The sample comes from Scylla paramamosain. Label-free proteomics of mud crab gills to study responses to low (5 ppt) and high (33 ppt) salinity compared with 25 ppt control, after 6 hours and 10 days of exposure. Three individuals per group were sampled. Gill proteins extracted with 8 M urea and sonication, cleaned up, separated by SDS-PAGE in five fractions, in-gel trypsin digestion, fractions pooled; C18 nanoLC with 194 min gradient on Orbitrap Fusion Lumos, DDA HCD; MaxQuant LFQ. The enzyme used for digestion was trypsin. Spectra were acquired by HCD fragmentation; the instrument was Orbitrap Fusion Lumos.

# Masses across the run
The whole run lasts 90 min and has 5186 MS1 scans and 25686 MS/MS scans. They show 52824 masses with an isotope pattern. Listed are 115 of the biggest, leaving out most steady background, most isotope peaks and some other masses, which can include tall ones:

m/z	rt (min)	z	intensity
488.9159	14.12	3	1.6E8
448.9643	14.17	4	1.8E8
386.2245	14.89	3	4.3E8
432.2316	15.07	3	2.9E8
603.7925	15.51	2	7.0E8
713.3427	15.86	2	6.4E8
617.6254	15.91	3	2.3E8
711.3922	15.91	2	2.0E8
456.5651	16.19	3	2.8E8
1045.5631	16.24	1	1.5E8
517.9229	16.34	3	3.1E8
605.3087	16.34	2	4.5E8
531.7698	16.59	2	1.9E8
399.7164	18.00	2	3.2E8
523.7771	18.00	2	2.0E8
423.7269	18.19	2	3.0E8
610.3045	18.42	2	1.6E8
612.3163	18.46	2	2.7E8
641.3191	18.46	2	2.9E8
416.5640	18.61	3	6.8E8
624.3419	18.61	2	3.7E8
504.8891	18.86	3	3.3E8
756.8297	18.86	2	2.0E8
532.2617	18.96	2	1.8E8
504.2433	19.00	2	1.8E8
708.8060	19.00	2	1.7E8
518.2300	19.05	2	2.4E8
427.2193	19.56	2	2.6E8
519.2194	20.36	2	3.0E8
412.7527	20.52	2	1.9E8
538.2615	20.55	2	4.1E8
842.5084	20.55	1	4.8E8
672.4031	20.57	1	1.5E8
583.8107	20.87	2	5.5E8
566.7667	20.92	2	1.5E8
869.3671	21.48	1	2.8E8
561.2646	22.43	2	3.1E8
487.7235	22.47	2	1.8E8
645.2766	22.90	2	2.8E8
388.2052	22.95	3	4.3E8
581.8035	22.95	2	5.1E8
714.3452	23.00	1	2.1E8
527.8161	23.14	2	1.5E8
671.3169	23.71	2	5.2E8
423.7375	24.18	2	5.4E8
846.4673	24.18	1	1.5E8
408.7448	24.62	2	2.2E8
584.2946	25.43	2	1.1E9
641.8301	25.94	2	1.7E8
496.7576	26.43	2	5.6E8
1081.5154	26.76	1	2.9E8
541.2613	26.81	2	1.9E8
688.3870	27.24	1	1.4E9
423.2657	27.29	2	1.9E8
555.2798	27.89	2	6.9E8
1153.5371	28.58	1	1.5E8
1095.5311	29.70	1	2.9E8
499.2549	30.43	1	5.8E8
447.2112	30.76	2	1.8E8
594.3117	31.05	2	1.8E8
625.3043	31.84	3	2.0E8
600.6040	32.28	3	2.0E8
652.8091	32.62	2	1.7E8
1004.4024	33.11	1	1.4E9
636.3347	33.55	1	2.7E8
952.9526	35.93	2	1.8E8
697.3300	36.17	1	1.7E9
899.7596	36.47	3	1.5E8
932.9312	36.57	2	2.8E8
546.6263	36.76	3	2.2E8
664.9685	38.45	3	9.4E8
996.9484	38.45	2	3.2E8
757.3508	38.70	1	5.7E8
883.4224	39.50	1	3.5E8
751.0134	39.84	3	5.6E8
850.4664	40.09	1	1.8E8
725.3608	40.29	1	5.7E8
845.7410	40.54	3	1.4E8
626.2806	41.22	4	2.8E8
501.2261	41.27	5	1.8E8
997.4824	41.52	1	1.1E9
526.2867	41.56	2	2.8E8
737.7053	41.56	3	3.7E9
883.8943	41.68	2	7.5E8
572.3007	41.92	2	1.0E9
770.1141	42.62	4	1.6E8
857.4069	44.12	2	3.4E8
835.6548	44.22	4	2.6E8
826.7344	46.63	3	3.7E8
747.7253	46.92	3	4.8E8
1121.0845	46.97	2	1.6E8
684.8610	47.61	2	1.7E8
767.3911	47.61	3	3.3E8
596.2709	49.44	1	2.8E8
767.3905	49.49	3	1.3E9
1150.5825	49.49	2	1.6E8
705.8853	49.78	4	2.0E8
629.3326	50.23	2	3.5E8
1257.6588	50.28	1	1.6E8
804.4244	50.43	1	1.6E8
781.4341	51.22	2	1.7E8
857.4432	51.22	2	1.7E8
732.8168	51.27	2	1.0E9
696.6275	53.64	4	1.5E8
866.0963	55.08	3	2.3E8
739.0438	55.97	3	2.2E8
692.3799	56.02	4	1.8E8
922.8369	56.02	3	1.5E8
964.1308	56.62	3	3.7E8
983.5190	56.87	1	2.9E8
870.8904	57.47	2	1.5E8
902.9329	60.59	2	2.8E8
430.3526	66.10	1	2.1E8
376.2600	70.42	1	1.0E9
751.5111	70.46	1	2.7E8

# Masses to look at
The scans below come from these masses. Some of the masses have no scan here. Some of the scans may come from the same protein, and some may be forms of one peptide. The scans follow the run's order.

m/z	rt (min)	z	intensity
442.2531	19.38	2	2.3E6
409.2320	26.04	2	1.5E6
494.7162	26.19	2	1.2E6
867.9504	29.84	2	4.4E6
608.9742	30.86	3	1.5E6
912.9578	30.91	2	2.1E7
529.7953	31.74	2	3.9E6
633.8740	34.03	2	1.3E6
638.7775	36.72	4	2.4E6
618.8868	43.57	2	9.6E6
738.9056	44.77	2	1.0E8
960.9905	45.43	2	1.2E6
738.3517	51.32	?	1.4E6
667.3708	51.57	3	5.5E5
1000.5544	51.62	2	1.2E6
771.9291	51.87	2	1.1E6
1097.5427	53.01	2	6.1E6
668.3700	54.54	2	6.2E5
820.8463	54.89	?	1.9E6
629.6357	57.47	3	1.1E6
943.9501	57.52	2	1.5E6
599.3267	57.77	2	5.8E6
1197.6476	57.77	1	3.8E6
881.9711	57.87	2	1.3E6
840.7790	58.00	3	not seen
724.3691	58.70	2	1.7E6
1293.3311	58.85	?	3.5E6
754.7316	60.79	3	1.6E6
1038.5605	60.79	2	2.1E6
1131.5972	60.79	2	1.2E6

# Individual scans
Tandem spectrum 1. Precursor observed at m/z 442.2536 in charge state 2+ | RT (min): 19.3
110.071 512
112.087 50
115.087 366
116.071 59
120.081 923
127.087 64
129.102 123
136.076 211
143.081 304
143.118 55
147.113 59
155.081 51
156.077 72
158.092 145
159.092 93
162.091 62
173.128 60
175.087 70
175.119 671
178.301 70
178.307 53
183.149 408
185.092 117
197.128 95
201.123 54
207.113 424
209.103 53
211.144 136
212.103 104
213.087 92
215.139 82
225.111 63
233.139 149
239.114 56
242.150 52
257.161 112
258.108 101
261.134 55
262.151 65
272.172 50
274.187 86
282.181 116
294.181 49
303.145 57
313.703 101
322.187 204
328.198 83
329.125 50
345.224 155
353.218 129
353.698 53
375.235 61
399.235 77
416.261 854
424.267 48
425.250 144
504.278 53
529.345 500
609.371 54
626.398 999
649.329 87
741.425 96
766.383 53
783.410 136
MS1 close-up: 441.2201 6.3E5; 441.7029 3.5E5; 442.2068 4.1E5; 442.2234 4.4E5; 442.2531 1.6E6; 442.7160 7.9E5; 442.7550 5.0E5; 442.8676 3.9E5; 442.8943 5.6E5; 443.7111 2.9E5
Peptide call: AADPIAAVR
ID confidence: confident
From: Dipeptidase E (O3P69_019508, A0AAW0SXT4)
Marked peaks: 626.398 [y6], 416.261 [y4], 175.119 [y1], 529.345 [y5], 183.149 [PI-CO internal], 115.087 [a2], 143.081 [b2], 345.224 [y3], 158.092 [y1-NH3], 211.144 [PI internal], 353.218 [PIAA internal], 185.092 [DP-CO internal], 282.181 [PIA internal], 257.161 [y2-NH3], 258.108 [b3], 313.703 [y6^2], 741.425 [y7], 213.087 [DP internal], 274.187 [y2], 328.198 [y3-NH3], 399.235 [y4-NH3], 609.371 [y6-NH3], 242.150 [AAV internal], 112.087 [imm R-NH3]

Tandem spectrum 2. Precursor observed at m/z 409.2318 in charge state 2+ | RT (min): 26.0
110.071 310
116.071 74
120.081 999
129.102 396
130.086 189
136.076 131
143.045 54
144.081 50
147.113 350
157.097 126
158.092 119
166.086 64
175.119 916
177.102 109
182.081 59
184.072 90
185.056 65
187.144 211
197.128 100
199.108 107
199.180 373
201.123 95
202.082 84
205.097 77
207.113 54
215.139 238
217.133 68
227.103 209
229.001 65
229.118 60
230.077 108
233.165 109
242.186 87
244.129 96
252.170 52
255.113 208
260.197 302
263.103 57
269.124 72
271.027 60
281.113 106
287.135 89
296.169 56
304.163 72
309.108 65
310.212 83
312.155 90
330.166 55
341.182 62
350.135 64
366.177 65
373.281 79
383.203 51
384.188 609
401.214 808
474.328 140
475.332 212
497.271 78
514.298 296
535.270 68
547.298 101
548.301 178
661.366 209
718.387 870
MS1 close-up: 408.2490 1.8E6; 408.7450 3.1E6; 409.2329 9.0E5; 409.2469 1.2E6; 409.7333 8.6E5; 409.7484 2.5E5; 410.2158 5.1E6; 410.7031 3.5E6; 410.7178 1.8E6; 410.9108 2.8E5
Peptide call: VGFLPER
ID confidence: confident
From: Electron transfer flavoprotein alpha/beta-subunit N-terminal domain-containing protein (O3P69_000669, A0AAW0UT87)
Marked peaks: 120.081 [imm F], 175.119 [y1], 718.387 [y6], 401.214 [y3], 384.188 [y3-NH3], 129.102 [a2], 514.298 [b5], 227.103 [PE internal], 661.366 [y5], 157.097 [b2], 158.092 [y1-NH3], 177.102 [GF-CO internal], 199.108 [PE-CO internal], 287.135 [y2-NH3], 497.271 [y4-NH3], 205.097 [GF internal], 304.163 [b3], 383.203 [y3-H2O]

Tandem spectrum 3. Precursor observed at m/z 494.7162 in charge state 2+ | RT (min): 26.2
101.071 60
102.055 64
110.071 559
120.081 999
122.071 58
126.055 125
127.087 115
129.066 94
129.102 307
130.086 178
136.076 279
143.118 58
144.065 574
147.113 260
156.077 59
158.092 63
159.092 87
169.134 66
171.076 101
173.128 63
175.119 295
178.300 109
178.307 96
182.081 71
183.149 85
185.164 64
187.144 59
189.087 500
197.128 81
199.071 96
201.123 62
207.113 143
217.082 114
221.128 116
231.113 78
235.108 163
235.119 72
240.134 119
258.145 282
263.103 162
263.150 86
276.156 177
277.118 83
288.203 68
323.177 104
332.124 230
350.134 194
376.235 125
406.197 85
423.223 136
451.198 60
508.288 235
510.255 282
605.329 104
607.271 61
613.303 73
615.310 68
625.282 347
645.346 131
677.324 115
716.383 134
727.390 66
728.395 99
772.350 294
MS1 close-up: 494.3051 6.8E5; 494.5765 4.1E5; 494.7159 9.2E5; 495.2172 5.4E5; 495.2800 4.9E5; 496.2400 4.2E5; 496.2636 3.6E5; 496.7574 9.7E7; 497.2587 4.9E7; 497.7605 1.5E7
Peptide call: DTFDSFEK
ID confidence: confident
From: Clotting protein (A0A3G1VUM8)
Marked peaks: 120.081 [imm F], 189.087 [a2], 625.282 [y5], 129.102 [y1-H2O], 772.350 [y6], 258.145 [y2-H2O], 510.255 [y4], 147.113 [y1], 332.124 [FDS-H2O internal], 350.134 [FDS internal], 130.086 [y1-NH3], 276.156 [y2], 423.223 [y3], 217.082 [b2], 199.071 [b2-H2O], 406.197 [y3-NH3], 102.055 [imm E], 607.271 [y5-H2O]

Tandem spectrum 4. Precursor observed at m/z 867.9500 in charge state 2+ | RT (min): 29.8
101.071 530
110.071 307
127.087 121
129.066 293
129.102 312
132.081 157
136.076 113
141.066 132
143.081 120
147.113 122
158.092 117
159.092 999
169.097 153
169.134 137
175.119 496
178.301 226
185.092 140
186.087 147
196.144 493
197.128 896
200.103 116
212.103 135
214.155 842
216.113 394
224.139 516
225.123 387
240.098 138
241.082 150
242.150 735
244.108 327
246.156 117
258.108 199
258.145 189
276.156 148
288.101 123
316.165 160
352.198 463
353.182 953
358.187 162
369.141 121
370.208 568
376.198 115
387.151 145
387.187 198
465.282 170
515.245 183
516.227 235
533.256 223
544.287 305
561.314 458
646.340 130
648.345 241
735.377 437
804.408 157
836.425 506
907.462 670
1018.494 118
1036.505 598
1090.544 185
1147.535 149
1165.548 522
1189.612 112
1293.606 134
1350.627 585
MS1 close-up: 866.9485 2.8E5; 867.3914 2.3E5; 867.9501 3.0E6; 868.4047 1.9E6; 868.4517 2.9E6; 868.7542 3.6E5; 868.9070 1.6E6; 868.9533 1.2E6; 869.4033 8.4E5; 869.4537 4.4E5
Peptide call: QLQIVTTM[+15.9949]GTIQEEK
ID confidence: confident
From: Clotting protein (A0A3G1VUM8)
Marked peaks: 353.182 [b3-NH3], 214.155 [a2], 242.150 [b2], 370.208 [b3], 101.071 [a1], 224.139 [b2-H2O], 352.198 [b3-H2O], 225.123 [b2-NH3], 129.102 [y1-H2O], 516.227 [y4-NH3], 533.256 [y4], 387.187 [y3-H2O], 258.145 [y2-H2O], 515.245 [y4-H2O], 465.282 [b4-H2O], 804.408 [y7], 276.156 [y2], 387.151 [QEE internal], 646.340 [y5], 147.113 [y1], 369.141 [QEE-H2O internal]

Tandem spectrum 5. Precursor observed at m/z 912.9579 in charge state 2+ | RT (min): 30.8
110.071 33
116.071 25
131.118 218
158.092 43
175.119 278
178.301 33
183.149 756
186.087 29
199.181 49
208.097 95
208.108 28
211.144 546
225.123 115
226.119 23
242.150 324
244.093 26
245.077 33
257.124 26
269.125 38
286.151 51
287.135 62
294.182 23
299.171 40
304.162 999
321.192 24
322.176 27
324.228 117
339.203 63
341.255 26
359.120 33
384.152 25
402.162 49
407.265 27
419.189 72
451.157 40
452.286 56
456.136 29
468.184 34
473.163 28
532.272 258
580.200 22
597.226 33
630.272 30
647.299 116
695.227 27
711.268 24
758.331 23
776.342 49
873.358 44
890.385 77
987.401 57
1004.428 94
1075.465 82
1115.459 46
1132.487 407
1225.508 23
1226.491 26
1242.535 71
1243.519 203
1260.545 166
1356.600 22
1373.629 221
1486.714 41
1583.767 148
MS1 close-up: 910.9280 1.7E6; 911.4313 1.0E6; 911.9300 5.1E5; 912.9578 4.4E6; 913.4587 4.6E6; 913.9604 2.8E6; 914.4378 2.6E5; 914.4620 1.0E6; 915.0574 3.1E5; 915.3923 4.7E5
Peptide call: LQPIIQGANNEDIDER
ID confidence: confident
From: Clotting protein (A0A3G1VUM8)
Marked peaks: 304.162 [y2], 183.149 [PI-CO internal], 211.144 [PI internal], 1132.487 [y10], 242.150 [b2], 175.119 [y1], 532.272 [y4], 1373.629 [y12], 1243.519 [y11-NH3], 1260.545 [y11], 1583.767 [y14], 324.228 [PII internal], 647.299 [y5], 225.123 [b2-NH3], 1004.428 [y8], 1075.465 [y9], 890.385 [y7], 419.189 [y3], 1242.535 [y11-H2O], 339.203 [b3], 287.135 [y2-NH3], 987.401 [y8-NH3], 452.286 [b4], 286.151 [y2-H2O], 402.162 [y3-NH3], 776.342 [y6], 1115.459 [y10-NH3], 873.358 [y7-NH3], 158.092 [y1-NH3], 1486.714 [y13], 299.171 [IQG internal], 359.120 [NED internal], 245.077 [ED internal], 630.272 [y5-NH3], 186.087 [QG internal], 473.163 [NNED internal], 322.176 [b3-NH3], 244.093 [NE internal], 257.124 [QGA internal], 321.192 [b3-H2O], 226.119 [QP internal], 758.331 [y6-H2O], 1356.600 [y12-NH3]

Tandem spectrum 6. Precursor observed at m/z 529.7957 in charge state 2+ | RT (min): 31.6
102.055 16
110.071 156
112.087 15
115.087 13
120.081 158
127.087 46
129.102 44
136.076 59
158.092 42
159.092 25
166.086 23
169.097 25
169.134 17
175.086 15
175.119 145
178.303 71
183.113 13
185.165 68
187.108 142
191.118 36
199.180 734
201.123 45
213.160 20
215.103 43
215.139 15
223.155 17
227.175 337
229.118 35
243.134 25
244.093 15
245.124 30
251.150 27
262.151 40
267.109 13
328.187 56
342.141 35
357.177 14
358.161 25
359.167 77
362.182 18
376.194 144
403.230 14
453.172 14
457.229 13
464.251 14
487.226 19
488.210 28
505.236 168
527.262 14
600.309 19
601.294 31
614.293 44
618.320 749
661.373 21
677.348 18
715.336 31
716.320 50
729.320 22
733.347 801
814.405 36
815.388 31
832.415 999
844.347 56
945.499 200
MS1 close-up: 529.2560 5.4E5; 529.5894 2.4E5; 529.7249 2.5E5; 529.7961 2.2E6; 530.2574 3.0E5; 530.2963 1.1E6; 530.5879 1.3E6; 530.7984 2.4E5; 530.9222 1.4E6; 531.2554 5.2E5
Peptide call: LLVDLENSR
ID confidence: confident
From: Clotting protein (A0A3G1VUM8)
Marked peaks: 832.415 [y7], 733.347 [y6], 618.320 [y5], 199.180 [a2], 227.175 [b2], 945.499 [y8], 505.236 [y4], 175.119 [y1], 376.194 [y3], 187.108 [VD-CO internal], 359.167 [y3-NH3], 185.165 [LV-CO internal], 328.187 [LVD internal], 716.320 [y6-NH3], 201.123 [DL-CO internal], 215.103 [VD internal], 158.092 [y1-NH3], 262.151 [y2], 814.405 [y7-H2O], 229.118 [DL internal], 715.336 [y6-H2O], 601.294 [y5-NH3], 815.388 [y7-NH3], 245.124 [y2-NH3], 488.210 [y4-NH3], 243.134 [LE internal], 358.161 [DLE internal], 213.160 [LV internal], 487.226 [y4-H2O], 600.309 [y5-H2O], 102.055 [imm E], 215.139 [LE-CO internal], 112.087 [imm R-NH3], 244.093 [EN internal], 464.251 [y8-H2O^2], 357.177 [LEN internal], 457.229 [VDLE internal]

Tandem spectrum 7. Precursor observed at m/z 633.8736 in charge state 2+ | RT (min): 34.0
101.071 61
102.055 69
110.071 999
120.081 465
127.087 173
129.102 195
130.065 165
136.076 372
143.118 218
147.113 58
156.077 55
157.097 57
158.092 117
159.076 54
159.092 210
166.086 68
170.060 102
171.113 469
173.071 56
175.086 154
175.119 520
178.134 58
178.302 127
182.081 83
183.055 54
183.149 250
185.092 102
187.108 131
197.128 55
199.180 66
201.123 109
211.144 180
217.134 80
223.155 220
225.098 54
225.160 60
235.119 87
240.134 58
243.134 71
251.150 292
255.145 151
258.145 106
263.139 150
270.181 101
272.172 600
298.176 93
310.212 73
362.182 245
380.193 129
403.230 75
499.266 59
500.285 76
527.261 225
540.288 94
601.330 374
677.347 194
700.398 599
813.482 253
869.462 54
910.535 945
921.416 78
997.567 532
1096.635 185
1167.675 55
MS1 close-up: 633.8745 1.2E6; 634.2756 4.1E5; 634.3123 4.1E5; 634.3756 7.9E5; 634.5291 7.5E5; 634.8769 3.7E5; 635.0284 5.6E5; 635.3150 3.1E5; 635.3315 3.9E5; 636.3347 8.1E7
Peptide call: VAVSPIVTVEPR
ID confidence: confident
From: Uncharacterized protein (O3P69_015352, A0AAW0T525)
Marked peaks: 910.535 [y8], 272.172 [y2], 700.398 [y6], 997.567 [y9], 175.119 [y1], 171.113 [b2], 601.330 [y5], 813.482 [y7], 183.149 [PI-CO internal], 143.118 [a2], 1096.635 [y10], 211.144 [PI internal], 255.145 [y2-NH3], 187.108 [VS internal], 158.092 [y1-NH3], 201.123 [VT internal], 258.145 [AVS internal], 185.092 [SP internal], 270.181 [b3], 298.176 [SPI internal], 500.285 [y4], 310.212 [PIV internal], 102.055 [imm E], 240.134 [AVS-H2O internal], 157.097 [SP-CO internal], 1167.675 [y11]

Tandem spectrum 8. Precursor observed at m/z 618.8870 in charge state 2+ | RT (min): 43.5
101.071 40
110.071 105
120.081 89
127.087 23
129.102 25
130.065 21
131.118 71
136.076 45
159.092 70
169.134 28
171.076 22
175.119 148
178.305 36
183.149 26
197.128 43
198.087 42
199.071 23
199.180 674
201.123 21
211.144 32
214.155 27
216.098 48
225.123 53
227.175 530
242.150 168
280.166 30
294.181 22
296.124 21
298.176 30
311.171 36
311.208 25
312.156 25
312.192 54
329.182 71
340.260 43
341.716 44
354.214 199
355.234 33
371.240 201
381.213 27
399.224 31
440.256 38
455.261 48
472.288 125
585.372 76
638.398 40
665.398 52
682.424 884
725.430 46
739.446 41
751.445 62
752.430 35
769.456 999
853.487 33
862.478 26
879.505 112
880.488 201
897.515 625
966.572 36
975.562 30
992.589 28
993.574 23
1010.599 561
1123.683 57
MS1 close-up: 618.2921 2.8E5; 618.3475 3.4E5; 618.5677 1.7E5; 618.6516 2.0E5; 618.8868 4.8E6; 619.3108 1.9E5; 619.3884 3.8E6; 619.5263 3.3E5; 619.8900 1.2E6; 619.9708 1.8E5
Peptide call: LLLQSPLTPVR
ID confidence: confident
From: Clotting protein (A0A3G1VUM8)
Marked peaks: 769.456 [y7], 682.424 [y6], 199.180 [a2], 897.515 [y8], 1010.599 [y9], 227.175 [b2], 371.240 [y3], 880.488 [y8-NH3], 354.214 [y3-NH3], 242.150 [LQ internal], 175.119 [y1], 472.288 [y4], 879.505 [y8-H2O], 585.372 [y5], 329.182 [LQS internal], 751.445 [y7-H2O], 1123.683 [y10], 312.192 [PLT internal], 665.398 [y6-NH3], 455.261 [y4-NH3], 216.098 [QS internal], 341.716 [y6^2], 197.128 [PV internal], 340.260 [b3], 198.087 [QS-H2O internal], 101.071 [imm Q], 440.256 [y8-H2O^2], 311.171 [LQS-H2O internal], 752.430 [y7-NH3], 355.234 [LLQ internal], 211.144 [PL internal], 399.224 [SPLT internal], 280.166 [SPL-H2O internal], 298.176 [SPL internal], 169.134 [PV-CO internal], 992.589 [y9-H2O], 214.155 [LQ-CO internal], 183.149 [PL-CO internal], 993.574 [y9-NH3], 294.181 [PLT-H2O internal]

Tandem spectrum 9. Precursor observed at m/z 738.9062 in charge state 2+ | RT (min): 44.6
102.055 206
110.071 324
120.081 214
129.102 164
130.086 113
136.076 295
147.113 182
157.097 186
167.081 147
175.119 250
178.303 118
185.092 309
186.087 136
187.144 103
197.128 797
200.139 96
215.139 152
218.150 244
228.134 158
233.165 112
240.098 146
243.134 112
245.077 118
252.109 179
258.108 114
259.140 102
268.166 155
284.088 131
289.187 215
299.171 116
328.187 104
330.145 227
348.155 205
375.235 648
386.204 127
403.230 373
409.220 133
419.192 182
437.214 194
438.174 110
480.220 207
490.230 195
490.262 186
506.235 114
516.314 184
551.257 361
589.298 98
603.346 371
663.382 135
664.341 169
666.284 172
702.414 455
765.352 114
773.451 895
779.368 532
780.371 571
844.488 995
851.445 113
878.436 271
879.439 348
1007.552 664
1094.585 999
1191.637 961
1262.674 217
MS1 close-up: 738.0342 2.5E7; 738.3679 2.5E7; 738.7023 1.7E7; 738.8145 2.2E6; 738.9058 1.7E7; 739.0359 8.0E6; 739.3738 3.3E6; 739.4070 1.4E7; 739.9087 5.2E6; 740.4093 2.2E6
Peptide call: LTAPSYAAVIDVTR
ID confidence: confident
From: Clotting protein (A0A3G1VUM8)
Marked peaks: 1094.585 [y10], 844.488 [y8], 1191.637 [y11], 773.451 [y7], 197.128 [b2-H2O], 1007.552 [y9], 375.235 [y3], 702.414 [y6], 603.346 [y5], 185.092 [PS internal], 136.076 [imm Y], 175.119 [y1], 330.145 [PSY-H2O internal], 1262.674 [y12], 348.155 [PSY internal], 490.230 [PSYAA internal], 490.262 [y4], 157.097 [PS-CO internal], 419.192 [APSY internal], 268.166 [b3-H2O], 215.139 [b2], 167.081 [PS-H2O internal], 328.187 [VID internal], 187.144 [a2], 259.140 [y2-NH3], 589.298 [PSYAAV internal]
Probably co-isolated: LGEHNIDVLEGNEQFINAAK [z=3] - 147.113 [y1], 218.150 [y2], 289.187 [y3], 403.230 [y4], 437.214 [b4], 516.314 [y5], 551.257 [b5], 663.382 [y6], 664.341 [b6], 779.368 [b7], 878.436 [b8]

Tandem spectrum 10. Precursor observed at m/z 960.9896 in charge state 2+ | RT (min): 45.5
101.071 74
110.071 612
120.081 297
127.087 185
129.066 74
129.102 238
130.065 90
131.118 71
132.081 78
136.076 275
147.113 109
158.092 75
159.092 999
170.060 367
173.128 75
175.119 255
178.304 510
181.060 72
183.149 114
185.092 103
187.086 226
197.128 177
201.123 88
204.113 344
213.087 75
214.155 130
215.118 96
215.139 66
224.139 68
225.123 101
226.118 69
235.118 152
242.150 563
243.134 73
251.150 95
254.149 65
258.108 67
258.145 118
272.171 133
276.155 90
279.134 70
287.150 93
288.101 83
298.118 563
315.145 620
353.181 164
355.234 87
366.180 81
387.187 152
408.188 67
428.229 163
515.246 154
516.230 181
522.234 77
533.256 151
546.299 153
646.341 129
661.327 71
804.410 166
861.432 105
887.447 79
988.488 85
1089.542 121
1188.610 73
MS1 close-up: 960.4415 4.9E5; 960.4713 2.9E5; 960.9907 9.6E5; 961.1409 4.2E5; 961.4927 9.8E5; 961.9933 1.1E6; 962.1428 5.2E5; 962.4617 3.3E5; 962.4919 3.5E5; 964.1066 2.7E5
Compared with scan 4, the neutral mass is about 186.08 Da heavier. Recurring here: scan 4's y1, y2, y4, y5 and y7. Shifted by that mass: scan 4's b2 to 428.229 (b3 here).
Peptide call: WQLQIVTTM[+15.9949]GTIQEEK
ID confidence: probable
From: Clotting protein (A0A3G1VUM8)
Marked peaks: 159.092 [imm W], 315.145 [b2], 298.118 [b2-NH3], 129.102 [y1-H2O], 516.230 [y4-NH3], 804.410 [y7], 428.229 [b3], 515.246 [y4-H2O], 387.187 [y3-H2O], 533.256 [y4], 646.341 [y5], 1089.542 [y10-CH4SO], 258.145 [y2-H2O], 147.113 [y1], 287.150 [a2], 276.155 [y2], 355.234 [LQI internal], 988.488 [y9-CH4SO], 887.447 [y8-CH4SO], 101.071 [imm Q], 1188.610 [y11-CH4SO]

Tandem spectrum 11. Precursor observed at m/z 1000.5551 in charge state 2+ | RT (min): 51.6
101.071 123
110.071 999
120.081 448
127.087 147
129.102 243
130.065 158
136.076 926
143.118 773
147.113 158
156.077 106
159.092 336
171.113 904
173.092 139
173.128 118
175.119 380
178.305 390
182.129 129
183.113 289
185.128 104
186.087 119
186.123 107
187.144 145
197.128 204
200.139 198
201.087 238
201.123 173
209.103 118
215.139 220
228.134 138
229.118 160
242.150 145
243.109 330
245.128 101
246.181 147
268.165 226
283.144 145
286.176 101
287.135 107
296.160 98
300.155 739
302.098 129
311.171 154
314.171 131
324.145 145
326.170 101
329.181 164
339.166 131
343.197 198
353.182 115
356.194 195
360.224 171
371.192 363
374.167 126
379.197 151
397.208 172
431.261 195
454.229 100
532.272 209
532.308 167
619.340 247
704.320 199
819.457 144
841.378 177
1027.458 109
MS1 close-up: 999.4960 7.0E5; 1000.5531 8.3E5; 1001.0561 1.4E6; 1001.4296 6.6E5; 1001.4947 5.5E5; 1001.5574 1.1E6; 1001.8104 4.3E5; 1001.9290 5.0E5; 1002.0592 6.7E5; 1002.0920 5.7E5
Peptide call: AVEALTLNQLQSLSTANVK
ID confidence: confident
From: Clotting protein (A0A3G1VUM8)
Marked peaks: 171.113 [b2], 143.118 [a2], 300.155 [b3], 371.192 [b4], 619.340 [y6], 129.102 [y1-H2O], 268.165 [ALT-H2O internal], 343.197 [y3-NH3], 431.261 [y4], 356.194 [LNQ internal], 360.224 [y3], 532.308 [y5], 329.181 [TLN internal], 147.113 [y1], 311.171 [TLN-H2O internal], 246.181 [y2], 819.457 [y8], 314.171 [EAL internal], 374.167 [STAN internal], 101.071 [imm Q], 353.182 [b4-H2O], 287.135 [TAN internal], 286.176 [ALT internal], 296.160 [EAL-H2O internal]

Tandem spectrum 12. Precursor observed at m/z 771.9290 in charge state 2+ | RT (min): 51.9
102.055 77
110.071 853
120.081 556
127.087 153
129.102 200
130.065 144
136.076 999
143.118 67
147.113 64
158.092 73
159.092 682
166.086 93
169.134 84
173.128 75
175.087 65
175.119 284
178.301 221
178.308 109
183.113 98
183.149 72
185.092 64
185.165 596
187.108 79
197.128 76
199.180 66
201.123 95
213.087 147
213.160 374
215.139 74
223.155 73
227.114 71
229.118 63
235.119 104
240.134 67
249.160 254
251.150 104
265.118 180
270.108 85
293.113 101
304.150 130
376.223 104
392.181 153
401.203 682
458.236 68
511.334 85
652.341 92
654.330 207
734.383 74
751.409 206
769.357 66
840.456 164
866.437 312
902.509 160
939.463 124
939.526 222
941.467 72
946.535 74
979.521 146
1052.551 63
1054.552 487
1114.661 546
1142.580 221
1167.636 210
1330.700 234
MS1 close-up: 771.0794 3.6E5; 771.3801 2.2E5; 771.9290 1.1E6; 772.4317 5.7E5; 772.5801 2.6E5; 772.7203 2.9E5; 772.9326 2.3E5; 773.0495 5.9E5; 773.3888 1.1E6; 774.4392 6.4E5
Peptide call: LVYIDVSRPVPN[+0.9840]GL
ID confidence: probable
From: Cartilage oligomeric matrix protein (O3P69_018961, A0AAW0SIJ1)
Marked peaks: 136.076 [imm Y], 401.203 [y4], 185.165 [a2], 1054.552 [y10], 213.160 [b2], 1330.700 [y12], 939.526 [y9], 1167.636 [y11], 840.456 [y8], 392.181 [YID internal], 304.150 [y3], 376.223 [b3], 270.108 [PN[+0.9840]G internal], 946.535 [b8], 458.236 [DVSR internal]

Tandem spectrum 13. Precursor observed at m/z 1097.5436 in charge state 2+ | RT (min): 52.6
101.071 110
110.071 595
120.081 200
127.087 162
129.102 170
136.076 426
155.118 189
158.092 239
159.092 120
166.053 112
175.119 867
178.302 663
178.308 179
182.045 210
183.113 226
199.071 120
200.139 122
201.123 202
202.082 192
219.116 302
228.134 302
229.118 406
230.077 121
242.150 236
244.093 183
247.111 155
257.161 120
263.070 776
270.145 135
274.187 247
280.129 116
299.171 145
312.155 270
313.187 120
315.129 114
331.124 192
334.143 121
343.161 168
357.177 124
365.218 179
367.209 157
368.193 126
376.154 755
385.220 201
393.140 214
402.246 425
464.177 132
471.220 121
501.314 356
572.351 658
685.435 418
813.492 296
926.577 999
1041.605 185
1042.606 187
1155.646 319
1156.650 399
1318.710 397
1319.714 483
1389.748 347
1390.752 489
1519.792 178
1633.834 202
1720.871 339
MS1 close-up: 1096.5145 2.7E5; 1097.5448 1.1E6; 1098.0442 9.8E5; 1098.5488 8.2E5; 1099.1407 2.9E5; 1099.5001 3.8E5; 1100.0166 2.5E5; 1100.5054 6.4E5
Peptide call: LDM[+15.9949]VSNEAYNDLQIAVQVR
ID confidence: confident
From: Clotting protein (A0A3G1VUM8)
Marked peaks: 926.577 [y8], 175.119 [y1], 263.070 [DM[+15.9949] internal], 376.154 [b3], 572.351 [y5], 1390.752 [y12 isotope], 1319.714 [y11 isotope], 136.076 [imm Y], 402.246 [y3], 685.435 [y6], 229.118 [b2], 1156.650 [y10 isotope], 1318.710 [y11], 501.314 [y4], 1389.748 [y12], 1155.646 [y10], 228.134 [VQ internal], 219.116 [M[+15.9949]V-CO internal], 813.492 [y7], 312.155 [b3-CH4SO], 274.187 [y2], 158.092 [y1-NH3], 242.150 [LQ internal], 393.140 [YND internal], 201.123 [a2], 385.220 [y3-NH3], 202.082 [SN internal], 331.124 [SNE internal], 1042.606 [y9 isotope], 1041.605 [y9], 244.093 [NE internal], 343.161 [NDL internal], 247.111 [M[+15.9949]V internal], 299.171 [AVQ internal], 464.177 [AYND internal], 357.177 [DLQ internal], 200.139 [VQ-CO internal], 471.220 [NDLQ internal], 230.077 [ND internal], 334.143 [M[+15.9949]VS internal], 257.161 [y2-NH3], 313.187 [QIA internal], 315.129 [NEA internal], 101.071 [imm Q]

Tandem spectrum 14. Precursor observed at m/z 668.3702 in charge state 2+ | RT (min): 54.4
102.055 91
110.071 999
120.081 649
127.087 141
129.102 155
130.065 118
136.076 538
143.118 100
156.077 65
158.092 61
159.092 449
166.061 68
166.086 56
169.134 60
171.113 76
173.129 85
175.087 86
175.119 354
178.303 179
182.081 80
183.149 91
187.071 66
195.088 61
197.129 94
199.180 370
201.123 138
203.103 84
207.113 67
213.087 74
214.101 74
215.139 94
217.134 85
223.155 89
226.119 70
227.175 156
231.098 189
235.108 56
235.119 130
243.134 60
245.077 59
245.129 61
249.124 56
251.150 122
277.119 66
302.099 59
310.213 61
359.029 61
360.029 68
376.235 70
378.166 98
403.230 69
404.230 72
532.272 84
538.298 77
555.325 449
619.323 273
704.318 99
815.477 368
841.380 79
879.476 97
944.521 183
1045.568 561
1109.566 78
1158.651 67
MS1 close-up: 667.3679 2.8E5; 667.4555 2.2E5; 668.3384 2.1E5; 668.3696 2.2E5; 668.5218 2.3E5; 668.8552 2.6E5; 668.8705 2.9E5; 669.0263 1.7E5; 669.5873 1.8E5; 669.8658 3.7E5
Peptide call: ILTEFLPM[+15.9949]LSR
ID confidence: possible
From: Clotting protein (A0A3G1VUM8), if the peptide is right
Marked peaks: 120.081 [imm F], 1045.568 [y9-CH4SO], 555.325 [y5-CH4SO], 199.180 [a2], 815.477 [y7-CH4SO], 175.119 [y1], 619.323 [y5], 944.521 [y8-CH4SO], 227.175 [b2], 378.166 [TEF internal], 879.476 [y7], 102.055 [imm E], 1109.566 [y9], 1158.651 [y10-CH4SO], 158.092 [y1-NH3], 310.213 [b3-H2O]

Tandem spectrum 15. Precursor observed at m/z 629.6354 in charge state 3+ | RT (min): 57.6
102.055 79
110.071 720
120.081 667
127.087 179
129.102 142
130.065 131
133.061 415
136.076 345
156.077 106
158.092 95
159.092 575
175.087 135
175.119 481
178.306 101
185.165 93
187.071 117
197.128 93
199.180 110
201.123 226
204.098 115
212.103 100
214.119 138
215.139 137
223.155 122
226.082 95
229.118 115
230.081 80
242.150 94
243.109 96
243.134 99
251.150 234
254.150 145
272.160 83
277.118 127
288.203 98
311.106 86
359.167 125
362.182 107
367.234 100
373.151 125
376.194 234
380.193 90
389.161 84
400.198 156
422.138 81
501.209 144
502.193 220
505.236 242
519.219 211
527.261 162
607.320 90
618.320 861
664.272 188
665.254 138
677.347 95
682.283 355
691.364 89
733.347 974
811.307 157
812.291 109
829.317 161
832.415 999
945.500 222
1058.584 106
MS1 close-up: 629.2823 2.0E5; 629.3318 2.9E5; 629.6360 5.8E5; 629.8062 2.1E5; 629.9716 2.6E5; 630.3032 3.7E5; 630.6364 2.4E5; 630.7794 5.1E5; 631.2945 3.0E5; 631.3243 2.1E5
Relative to scan 6, this peptide measures about 828.31 Da heavier. Shared peaks include that scan's y1, y3, y4, y5, y6, y7 and y8.
Peptide call: QNFEYM[+15.9949]LLVDLENSR
ID confidence: confident
From: Clotting protein (A0A3G1VUM8)
Marked peaks: 832.415 [y7], 733.347 [y6], 618.320 [y5], 120.081 [imm F], 175.119 [y1], 682.283 [b5], 136.076 [imm Y], 505.236 [y4], 376.194 [y3], 201.123 [DL-CO internal], 945.500 [y8], 502.193 [b4-NH3], 519.219 [b4], 664.272 [b5-H2O], 829.317 [b6], 811.307 [b6-H2O], 501.209 [b4-H2O], 665.254 [b5-NH3], 215.139 [LE-CO internal], 277.118 [FE internal], 373.151 [b3-NH3], 359.167 [y3-NH3], 229.118 [DL internal], 812.291 [b6-NH3], 362.182 [a3], 1058.584 [y9], 243.134 [LE internal], 243.109 [b2], 226.082 [b2-NH3], 158.092 [y1-NH3], 311.106 [YM[+15.9949] internal], 102.055 [imm E]

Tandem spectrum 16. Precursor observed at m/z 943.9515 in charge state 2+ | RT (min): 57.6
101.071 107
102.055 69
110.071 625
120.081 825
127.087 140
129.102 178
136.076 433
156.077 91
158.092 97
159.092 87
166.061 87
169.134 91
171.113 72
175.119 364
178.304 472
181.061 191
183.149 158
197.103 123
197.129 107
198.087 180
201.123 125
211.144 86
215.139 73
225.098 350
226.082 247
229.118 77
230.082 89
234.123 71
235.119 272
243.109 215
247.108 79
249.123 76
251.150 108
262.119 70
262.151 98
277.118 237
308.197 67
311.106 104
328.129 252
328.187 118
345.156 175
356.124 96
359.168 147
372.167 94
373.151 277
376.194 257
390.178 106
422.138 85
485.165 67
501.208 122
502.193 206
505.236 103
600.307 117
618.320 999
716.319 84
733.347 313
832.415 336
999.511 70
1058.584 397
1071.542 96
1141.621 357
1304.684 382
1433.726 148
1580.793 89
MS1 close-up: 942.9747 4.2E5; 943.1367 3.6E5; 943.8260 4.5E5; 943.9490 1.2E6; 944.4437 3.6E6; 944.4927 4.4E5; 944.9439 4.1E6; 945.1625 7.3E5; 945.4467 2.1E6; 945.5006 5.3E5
Same neutral mass as scan 15, in a different charge state and at about the same time. Recurring here: scan 15's b2, y1, y3, y4, y5, y6, y7 and y9.
Peptide call: QNFEYM[+15.9949]LLVDLENSR
ID confidence: confident
From: Clotting protein (A0A3G1VUM8)
Marked peaks: 618.320 [y5], 120.081 [imm F], 136.076 [imm Y], 1058.584 [y9], 1304.684 [y11-CH4SO], 175.119 [y1], 1141.621 [y10-CH4SO], 225.098 [b2-H2O], 832.415 [y7], 733.347 [y6], 373.151 [b3-NH3], 376.194 [y3], 226.082 [b2-NH3], 277.118 [FE internal], 243.109 [b2], 502.193 [b4-NH3], 1433.726 [y12-CH4SO], 359.168 [y3-NH3], 201.123 [DL-CO internal], 501.208 [b4-H2O], 328.187 [LVD internal], 600.307 [y5-H2O], 101.071 [a1], 390.178 [b3], 311.106 [YM[+15.9949] internal], 505.236 [y4], 262.151 [y2], 158.092 [y1-NH3], 372.167 [b3-H2O], 1580.793 [y13-CH4SO], 716.319 [y6-NH3], 229.118 [DL internal], 249.123 [FE-CO internal], 234.123 [NF-CO internal], 262.119 [NF internal], 102.055 [imm E]

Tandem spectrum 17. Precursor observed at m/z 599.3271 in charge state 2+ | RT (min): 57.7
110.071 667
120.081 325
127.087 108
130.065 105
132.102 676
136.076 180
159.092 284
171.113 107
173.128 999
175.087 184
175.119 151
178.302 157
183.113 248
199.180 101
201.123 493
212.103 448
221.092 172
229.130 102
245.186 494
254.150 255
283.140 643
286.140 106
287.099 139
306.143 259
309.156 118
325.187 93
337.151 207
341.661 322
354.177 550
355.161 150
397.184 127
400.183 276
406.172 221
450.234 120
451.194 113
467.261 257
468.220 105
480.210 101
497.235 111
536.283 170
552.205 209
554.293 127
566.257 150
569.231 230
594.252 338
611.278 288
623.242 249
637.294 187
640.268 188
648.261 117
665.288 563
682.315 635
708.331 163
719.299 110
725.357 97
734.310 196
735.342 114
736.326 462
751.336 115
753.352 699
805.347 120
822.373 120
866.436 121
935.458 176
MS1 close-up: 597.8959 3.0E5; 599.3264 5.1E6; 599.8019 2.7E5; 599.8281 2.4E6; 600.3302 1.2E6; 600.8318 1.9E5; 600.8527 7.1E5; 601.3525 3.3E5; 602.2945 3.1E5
Peptide call: IGDNPNAALSLL
ID confidence: confident
From: Clotting protein (A0A3G1VUM8)
Marked peaks: 753.352 [b8], 132.102 [y1], 283.140 [PNA internal], 682.315 [b7], 665.288 [b7-NH3], 354.177 [PNAA internal], 245.186 [y2], 736.326 [b8-NH3], 594.252 [b6-NH3], 611.278 [b6], 400.183 [b4], 467.261 [PNAAL internal], 935.458 [b10-H2O], 287.099 [GDN internal], 397.184 [NPNA internal], 554.293 [PNAALS internal], 866.436 [b9], 735.342 [b8-H2O], 497.235 [b5], 171.113 [b2], 286.140 [b3], 480.210 [b5-NH3], 725.357 [a8]

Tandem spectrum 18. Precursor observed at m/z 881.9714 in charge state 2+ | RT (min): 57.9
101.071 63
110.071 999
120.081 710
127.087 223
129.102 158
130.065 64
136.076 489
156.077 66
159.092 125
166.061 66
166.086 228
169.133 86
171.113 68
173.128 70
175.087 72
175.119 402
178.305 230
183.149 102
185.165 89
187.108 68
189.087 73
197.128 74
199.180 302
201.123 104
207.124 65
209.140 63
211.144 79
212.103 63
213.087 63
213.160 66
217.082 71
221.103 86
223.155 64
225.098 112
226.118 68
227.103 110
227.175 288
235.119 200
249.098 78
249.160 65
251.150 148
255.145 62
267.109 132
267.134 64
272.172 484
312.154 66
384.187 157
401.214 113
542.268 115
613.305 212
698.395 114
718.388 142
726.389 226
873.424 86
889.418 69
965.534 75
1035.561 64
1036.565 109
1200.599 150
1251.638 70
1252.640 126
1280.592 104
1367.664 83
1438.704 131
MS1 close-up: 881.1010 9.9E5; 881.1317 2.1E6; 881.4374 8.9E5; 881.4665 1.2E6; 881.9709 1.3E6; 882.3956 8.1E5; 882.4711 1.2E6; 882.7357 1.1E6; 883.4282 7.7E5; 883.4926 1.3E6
Against scan 2, the neutral mass is about 945.48 Da heavier. Shared peaks include scan 2's y1, y3 and y6.
Peptide call: ILVADSEAFVGFLPER
ID confidence: probable
From: Electron transfer flavoprotein alpha/beta-subunit N-terminal domain-containing protein (O3P69_000669, A0AAW0UT87)
Marked peaks: 120.081 [imm F], 175.119 [y1], 199.180 [a2], 227.175 [b2], 384.187 [y3-NH3], 718.388 [y6], 401.214 [y3], 1251.638 [y11], 1035.561 [y9]

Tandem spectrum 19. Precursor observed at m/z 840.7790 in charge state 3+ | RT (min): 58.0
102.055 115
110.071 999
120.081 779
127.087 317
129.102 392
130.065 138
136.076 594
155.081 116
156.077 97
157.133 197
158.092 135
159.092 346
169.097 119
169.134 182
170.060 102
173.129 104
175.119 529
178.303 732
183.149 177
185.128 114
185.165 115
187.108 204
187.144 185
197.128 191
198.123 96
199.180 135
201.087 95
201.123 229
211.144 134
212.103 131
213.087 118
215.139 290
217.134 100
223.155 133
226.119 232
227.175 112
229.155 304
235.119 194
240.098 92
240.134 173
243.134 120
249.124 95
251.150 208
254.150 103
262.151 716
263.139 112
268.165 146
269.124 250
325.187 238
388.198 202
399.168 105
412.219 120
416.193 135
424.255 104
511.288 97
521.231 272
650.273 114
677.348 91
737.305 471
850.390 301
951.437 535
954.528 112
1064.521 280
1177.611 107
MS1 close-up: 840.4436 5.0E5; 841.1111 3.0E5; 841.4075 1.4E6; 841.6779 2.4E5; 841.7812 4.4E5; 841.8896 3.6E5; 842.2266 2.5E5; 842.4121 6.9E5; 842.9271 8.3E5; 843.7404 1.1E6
Peptide call: EKSPQVVSVISSTLITLSEGSDSR via the M+1 peak
ID confidence: probable
From: Clotting protein (A0A3G1VUM8)
Marked peaks: 262.151 [y2], 951.437 [y9], 175.119 [y1], 737.305 [y7], 850.390 [y8], 1064.521 [y10], 521.231 [y5], 325.187 [PQV internal], 240.134 [b2-H2O], 158.092 [y1-NH3], 412.219 [SPQV internal], 102.055 [a1], 650.273 [y6], 954.528 [b9], 1177.611 [y11], 424.255 [PQVV internal], 511.288 [PQVVS internal]

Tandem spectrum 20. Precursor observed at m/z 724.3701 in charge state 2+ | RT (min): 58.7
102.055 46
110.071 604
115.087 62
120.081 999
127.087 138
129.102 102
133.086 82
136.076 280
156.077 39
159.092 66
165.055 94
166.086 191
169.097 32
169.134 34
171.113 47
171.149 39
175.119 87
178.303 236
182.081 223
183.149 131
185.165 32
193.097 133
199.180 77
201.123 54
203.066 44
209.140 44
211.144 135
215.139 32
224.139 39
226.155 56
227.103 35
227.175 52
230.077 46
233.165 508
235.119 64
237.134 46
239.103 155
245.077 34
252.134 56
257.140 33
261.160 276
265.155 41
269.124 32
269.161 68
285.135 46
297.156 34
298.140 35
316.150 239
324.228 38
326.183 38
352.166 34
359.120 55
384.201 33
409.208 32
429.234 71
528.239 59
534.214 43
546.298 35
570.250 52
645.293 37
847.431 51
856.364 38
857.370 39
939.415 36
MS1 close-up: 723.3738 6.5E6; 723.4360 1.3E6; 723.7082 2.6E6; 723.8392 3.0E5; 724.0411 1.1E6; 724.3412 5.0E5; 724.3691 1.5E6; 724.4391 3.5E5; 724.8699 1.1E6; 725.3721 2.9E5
Peptide call: SDILVNDEPLIGY
ID confidence: likely
From: Clotting protein (A0A3G1VUM8), if the peptide is right
Marked peaks: 136.076 [imm Y], 316.150 [b3], 182.081 [y1], 239.103 [y2], 429.234 [b4], 102.055 [imm E], 203.066 [b2], 298.140 [b3-H2O]

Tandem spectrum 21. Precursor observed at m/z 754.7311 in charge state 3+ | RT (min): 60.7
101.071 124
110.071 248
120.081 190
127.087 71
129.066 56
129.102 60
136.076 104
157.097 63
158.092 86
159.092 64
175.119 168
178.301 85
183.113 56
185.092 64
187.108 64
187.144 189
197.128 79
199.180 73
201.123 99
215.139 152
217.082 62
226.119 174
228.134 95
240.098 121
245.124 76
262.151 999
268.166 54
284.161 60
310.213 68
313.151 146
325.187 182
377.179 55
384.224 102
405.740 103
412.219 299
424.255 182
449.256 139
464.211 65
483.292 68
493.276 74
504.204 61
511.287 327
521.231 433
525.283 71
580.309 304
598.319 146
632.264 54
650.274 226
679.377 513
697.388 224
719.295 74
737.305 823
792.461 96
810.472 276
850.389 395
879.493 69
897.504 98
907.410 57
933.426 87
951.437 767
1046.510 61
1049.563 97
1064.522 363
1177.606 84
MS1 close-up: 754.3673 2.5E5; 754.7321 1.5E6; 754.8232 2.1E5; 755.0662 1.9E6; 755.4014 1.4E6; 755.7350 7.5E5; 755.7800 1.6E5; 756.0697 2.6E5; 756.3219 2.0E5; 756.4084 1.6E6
Peptide call: SPQVVSVISSTLITLSEGSDSR
ID confidence: confident
From: Clotting protein (A0A3G1VUM8)
Marked peaks: 262.151 [y2], 737.305 [y7], 951.437 [y9], 679.377 [b7-H2O], 521.231 [y5], 850.389 [y8], 1064.522 [y10], 511.287 [b5], 580.309 [b6-H2O], 412.219 [b4], 810.472 [b8], 650.274 [y6], 697.388 [b7], 187.144 [TL-CO internal], 325.187 [PQV internal], 424.255 [PQVV internal], 226.119 [PQ internal], 175.119 [y1], 215.139 [TL internal], 598.319 [b6], 313.151 [b3], 101.071 [imm Q], 384.224 [a4], 201.123 [IS internal], 897.504 [b9], 792.461 [b8-H2O], 228.134 [QV internal], 933.426 [y9-H2O], 158.092 [y1-NH3], 1177.606 [y11], 197.128 [TL-H2O internal], 245.124 [y2-NH3], 719.295 [y7-H2O], 493.276 [b5-H2O], 879.493 [b9-H2O], 483.292 [a5], 464.211 [y4], 185.092 [b2], 187.108 [VS internal], 157.097 [a2], 217.082 [SE internal], 504.204 [y5-NH3], 1046.510 [y10-H2O], 183.113 [IS-H2O internal], 377.179 [y3], 632.264 [y6-H2O]

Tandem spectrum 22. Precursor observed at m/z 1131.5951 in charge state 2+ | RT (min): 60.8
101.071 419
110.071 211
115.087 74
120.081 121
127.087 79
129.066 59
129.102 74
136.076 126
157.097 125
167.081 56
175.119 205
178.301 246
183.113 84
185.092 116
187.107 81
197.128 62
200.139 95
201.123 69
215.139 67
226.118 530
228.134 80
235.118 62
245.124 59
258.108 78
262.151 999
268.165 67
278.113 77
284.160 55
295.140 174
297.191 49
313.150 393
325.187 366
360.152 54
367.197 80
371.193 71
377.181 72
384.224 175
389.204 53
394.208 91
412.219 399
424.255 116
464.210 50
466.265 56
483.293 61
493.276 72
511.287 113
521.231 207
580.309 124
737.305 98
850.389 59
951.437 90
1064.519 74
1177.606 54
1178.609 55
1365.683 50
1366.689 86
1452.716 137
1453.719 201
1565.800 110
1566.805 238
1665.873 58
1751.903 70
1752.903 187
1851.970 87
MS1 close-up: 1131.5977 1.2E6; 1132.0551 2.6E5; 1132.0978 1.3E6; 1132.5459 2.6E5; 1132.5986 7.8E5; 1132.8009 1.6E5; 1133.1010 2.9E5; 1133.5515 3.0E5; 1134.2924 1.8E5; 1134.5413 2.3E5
The same neutral mass as scan 21, at another charge and at about the same time. The peaks in common include that scan's y3, y4, y5, y7, y8, y9, y10 and y11.
Peptide call: SPQVVSVISSTLITLSEGSDSR
ID confidence: confident
From: Clotting protein (A0A3G1VUM8)
Marked peaks: 262.151 [y2], 226.118 [PQ internal], 101.071 [imm Q], 412.219 [b4], 313.150 [b3], 325.187 [PQV internal], 521.231 [y5], 175.119 [y1], 1453.719 [y14 isotope], 384.224 [a4], 295.140 [b3-H2O], 1452.716 [y14], 157.097 [a2], 580.309 [b6-H2O], 185.092 [b2], 424.255 [PQVV internal], 511.287 [b5], 1565.800 [y15], 737.305 [y7], 200.139 [QV-CO internal], 394.208 [b4-H2O], 951.437 [y9], 183.113 [IS-H2O internal], 187.107 [VS internal], 228.134 [QV internal], 1064.519 [y10], 377.181 [y3], 493.276 [b5-H2O], 1751.903 [y17], 201.123 [IS internal], 215.139 [TL internal], 197.128 [TL-H2O internal], 483.293 [a5], 850.389 [y8], 245.124 [y2-NH3], 167.081 [b2-H2O], 1178.609 [y11 isotope], 1177.606 [y11], 360.152 [y3-NH3], 389.204 [ISST internal], 464.210 [y4], 1365.683 [y13]

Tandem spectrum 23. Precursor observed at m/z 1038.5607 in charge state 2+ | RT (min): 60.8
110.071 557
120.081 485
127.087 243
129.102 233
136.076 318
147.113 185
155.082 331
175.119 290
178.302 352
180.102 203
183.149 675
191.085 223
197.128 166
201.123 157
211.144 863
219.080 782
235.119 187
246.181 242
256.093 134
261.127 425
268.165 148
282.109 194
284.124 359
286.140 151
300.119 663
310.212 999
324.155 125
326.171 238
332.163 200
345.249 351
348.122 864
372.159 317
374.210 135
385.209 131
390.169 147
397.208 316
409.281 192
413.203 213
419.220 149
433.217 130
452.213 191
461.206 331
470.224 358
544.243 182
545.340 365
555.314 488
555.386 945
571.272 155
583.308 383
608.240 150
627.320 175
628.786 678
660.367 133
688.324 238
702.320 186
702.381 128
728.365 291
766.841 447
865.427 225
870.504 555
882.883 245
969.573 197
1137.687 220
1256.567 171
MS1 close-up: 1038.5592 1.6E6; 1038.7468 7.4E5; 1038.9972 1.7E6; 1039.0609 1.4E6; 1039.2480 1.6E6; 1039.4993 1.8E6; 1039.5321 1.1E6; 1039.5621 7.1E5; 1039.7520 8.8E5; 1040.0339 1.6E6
Peptide call: M[+15.9949]AELM[+15.9949]LAFPSDLGLPIVVK
ID confidence: confident
From: Clotting protein (A0A3G1VUM8)
Marked peaks: 310.212 [PIV internal], 555.386 [y5], 348.122 [b3], 219.080 [b2], 300.119 [PSD internal], 120.081 [imm F], 583.308 [PSDLGL internal], 284.124 [b3-CH4SO], 470.224 [PSDLG internal], 345.249 [y3], 155.082 [b2-CH4SO], 461.206 [b4], 372.159 [ELM[+15.9949]-H2O internal], 397.208 [b4-CH4SO], 728.365 [b7-CH4SO], 246.181 [y2], 129.102 [y1-H2O], 191.085 [a2], 1137.687 [y11], 413.203 [PSDL internal], 332.163 [M[+15.9949]LA internal], 282.109 [PSD-H2O internal], 409.281 [PIVV internal], 147.113 [y1], 544.243 [b5-CH4SO], 286.140 [DLG internal], 608.240 [b5], 268.165 [GLP internal], 390.169 [ELM[+15.9949] internal], 374.210 [LM[+15.9949]L internal]

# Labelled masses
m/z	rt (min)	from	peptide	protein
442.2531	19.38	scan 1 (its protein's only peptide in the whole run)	AADPIAAVR	Dipeptidase E (A0AAW0SXT4) (rests on one peptide)
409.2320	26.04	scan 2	VGFLPER	Electron transfer flavoprotein alpha/beta-subunit N-terminal domain-containing protein (A0AAW0UT87)
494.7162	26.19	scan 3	DTFDSFEK	Clotting protein (A0A3G1VUM8)
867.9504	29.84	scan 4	QLQIVTTM[+15.9949]GTIQEEK	Clotting protein (A0A3G1VUM8)
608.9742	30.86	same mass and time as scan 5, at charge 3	LQPIIQGANNEDIDER	Clotting protein (A0A3G1VUM8)
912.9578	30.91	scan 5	LQPIIQGANNEDIDER	Clotting protein (A0A3G1VUM8)
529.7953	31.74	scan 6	LLVDLENSR	Clotting protein (A0A3G1VUM8)
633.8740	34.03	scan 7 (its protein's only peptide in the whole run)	VAVSPIVTVEPR	Uncharacterized protein (A0AAW0T525) (rests on one peptide)
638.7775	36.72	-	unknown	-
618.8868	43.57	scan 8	LLLQSPLTPVR	Clotting protein (A0A3G1VUM8)
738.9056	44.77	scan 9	LTAPSYAAVIDVTR	Clotting protein (A0A3G1VUM8)
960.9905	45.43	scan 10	WQLQIVTTM[+15.9949]GTIQEEK	Clotting protein (A0A3G1VUM8)
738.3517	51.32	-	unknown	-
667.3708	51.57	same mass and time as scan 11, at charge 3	AVEALTLNQLQSLSTANVK	Clotting protein (A0A3G1VUM8)
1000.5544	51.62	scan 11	AVEALTLNQLQSLSTANVK	Clotting protein (A0A3G1VUM8)
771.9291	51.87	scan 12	LVYIDVSRPVPN[+0.9840]GL	Cartilage oligomeric matrix protein (A0AAW0SIJ1)
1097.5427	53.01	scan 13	LDM[+15.9949]VSNEAYNDLQIAVQVR	Clotting protein (A0A3G1VUM8)
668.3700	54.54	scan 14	ILTEFLPM[+15.9949]LSR (uncertain)	Clotting protein (A0A3G1VUM8), if the peptide is right
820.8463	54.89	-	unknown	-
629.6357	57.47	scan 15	QNFEYM[+15.9949]LLVDLENSR	Clotting protein (A0A3G1VUM8)
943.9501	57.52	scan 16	QNFEYM[+15.9949]LLVDLENSR	Clotting protein (A0A3G1VUM8)
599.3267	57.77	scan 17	IGDNPNAALSLL	Clotting protein (A0A3G1VUM8)
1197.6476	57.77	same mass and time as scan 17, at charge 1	IGDNPNAALSLL	Clotting protein (A0A3G1VUM8)
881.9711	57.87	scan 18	ILVADSEAFVGFLPER	Electron transfer flavoprotein alpha/beta-subunit N-terminal domain-containing protein (A0AAW0UT87)
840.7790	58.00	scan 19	EKSPQVVSVISSTLITLSEGSDSR via the M+1 peak	Clotting protein (A0A3G1VUM8)
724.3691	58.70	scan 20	SDILVNDEPLIGY (uncertain)	Clotting protein (A0A3G1VUM8), if the peptide is right
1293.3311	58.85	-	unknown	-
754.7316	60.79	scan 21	SPQVVSVISSTLITLSEGSDSR	Clotting protein (A0A3G1VUM8)
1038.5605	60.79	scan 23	M[+15.9949]AELM[+15.9949]LAFPSDLGLPIVVK	Clotting protein (A0A3G1VUM8)
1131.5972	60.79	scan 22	SPQVVSVISSTLITLSEGSDSR	Clotting protein (A0A3G1VUM8)

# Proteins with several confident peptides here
- Scans 2 and 18: 2 peptides of Electron transfer flavoprotein alpha/beta-subunit N-terminal domain-containing protein (O3P69_000669, A0AAW0UT87). These scans cover residues 76-91 of its 373 residues.
- Scans 3, 4, 5, 6, 8, 9, 10, 11, 13, 15, 16, 17, 19, 21, 22 and 23: 14 peptides of Clotting protein (A0A3G1VUM8). These scans cover residues 461-471, 486-497, 564-579, 644-667, 728-743, 841-859, 1027-1041, 1289-1307, 1353-1360, 1396-1414 and 1423-1436 of its 1537 residues. Scans 14 and 20 may belong here too.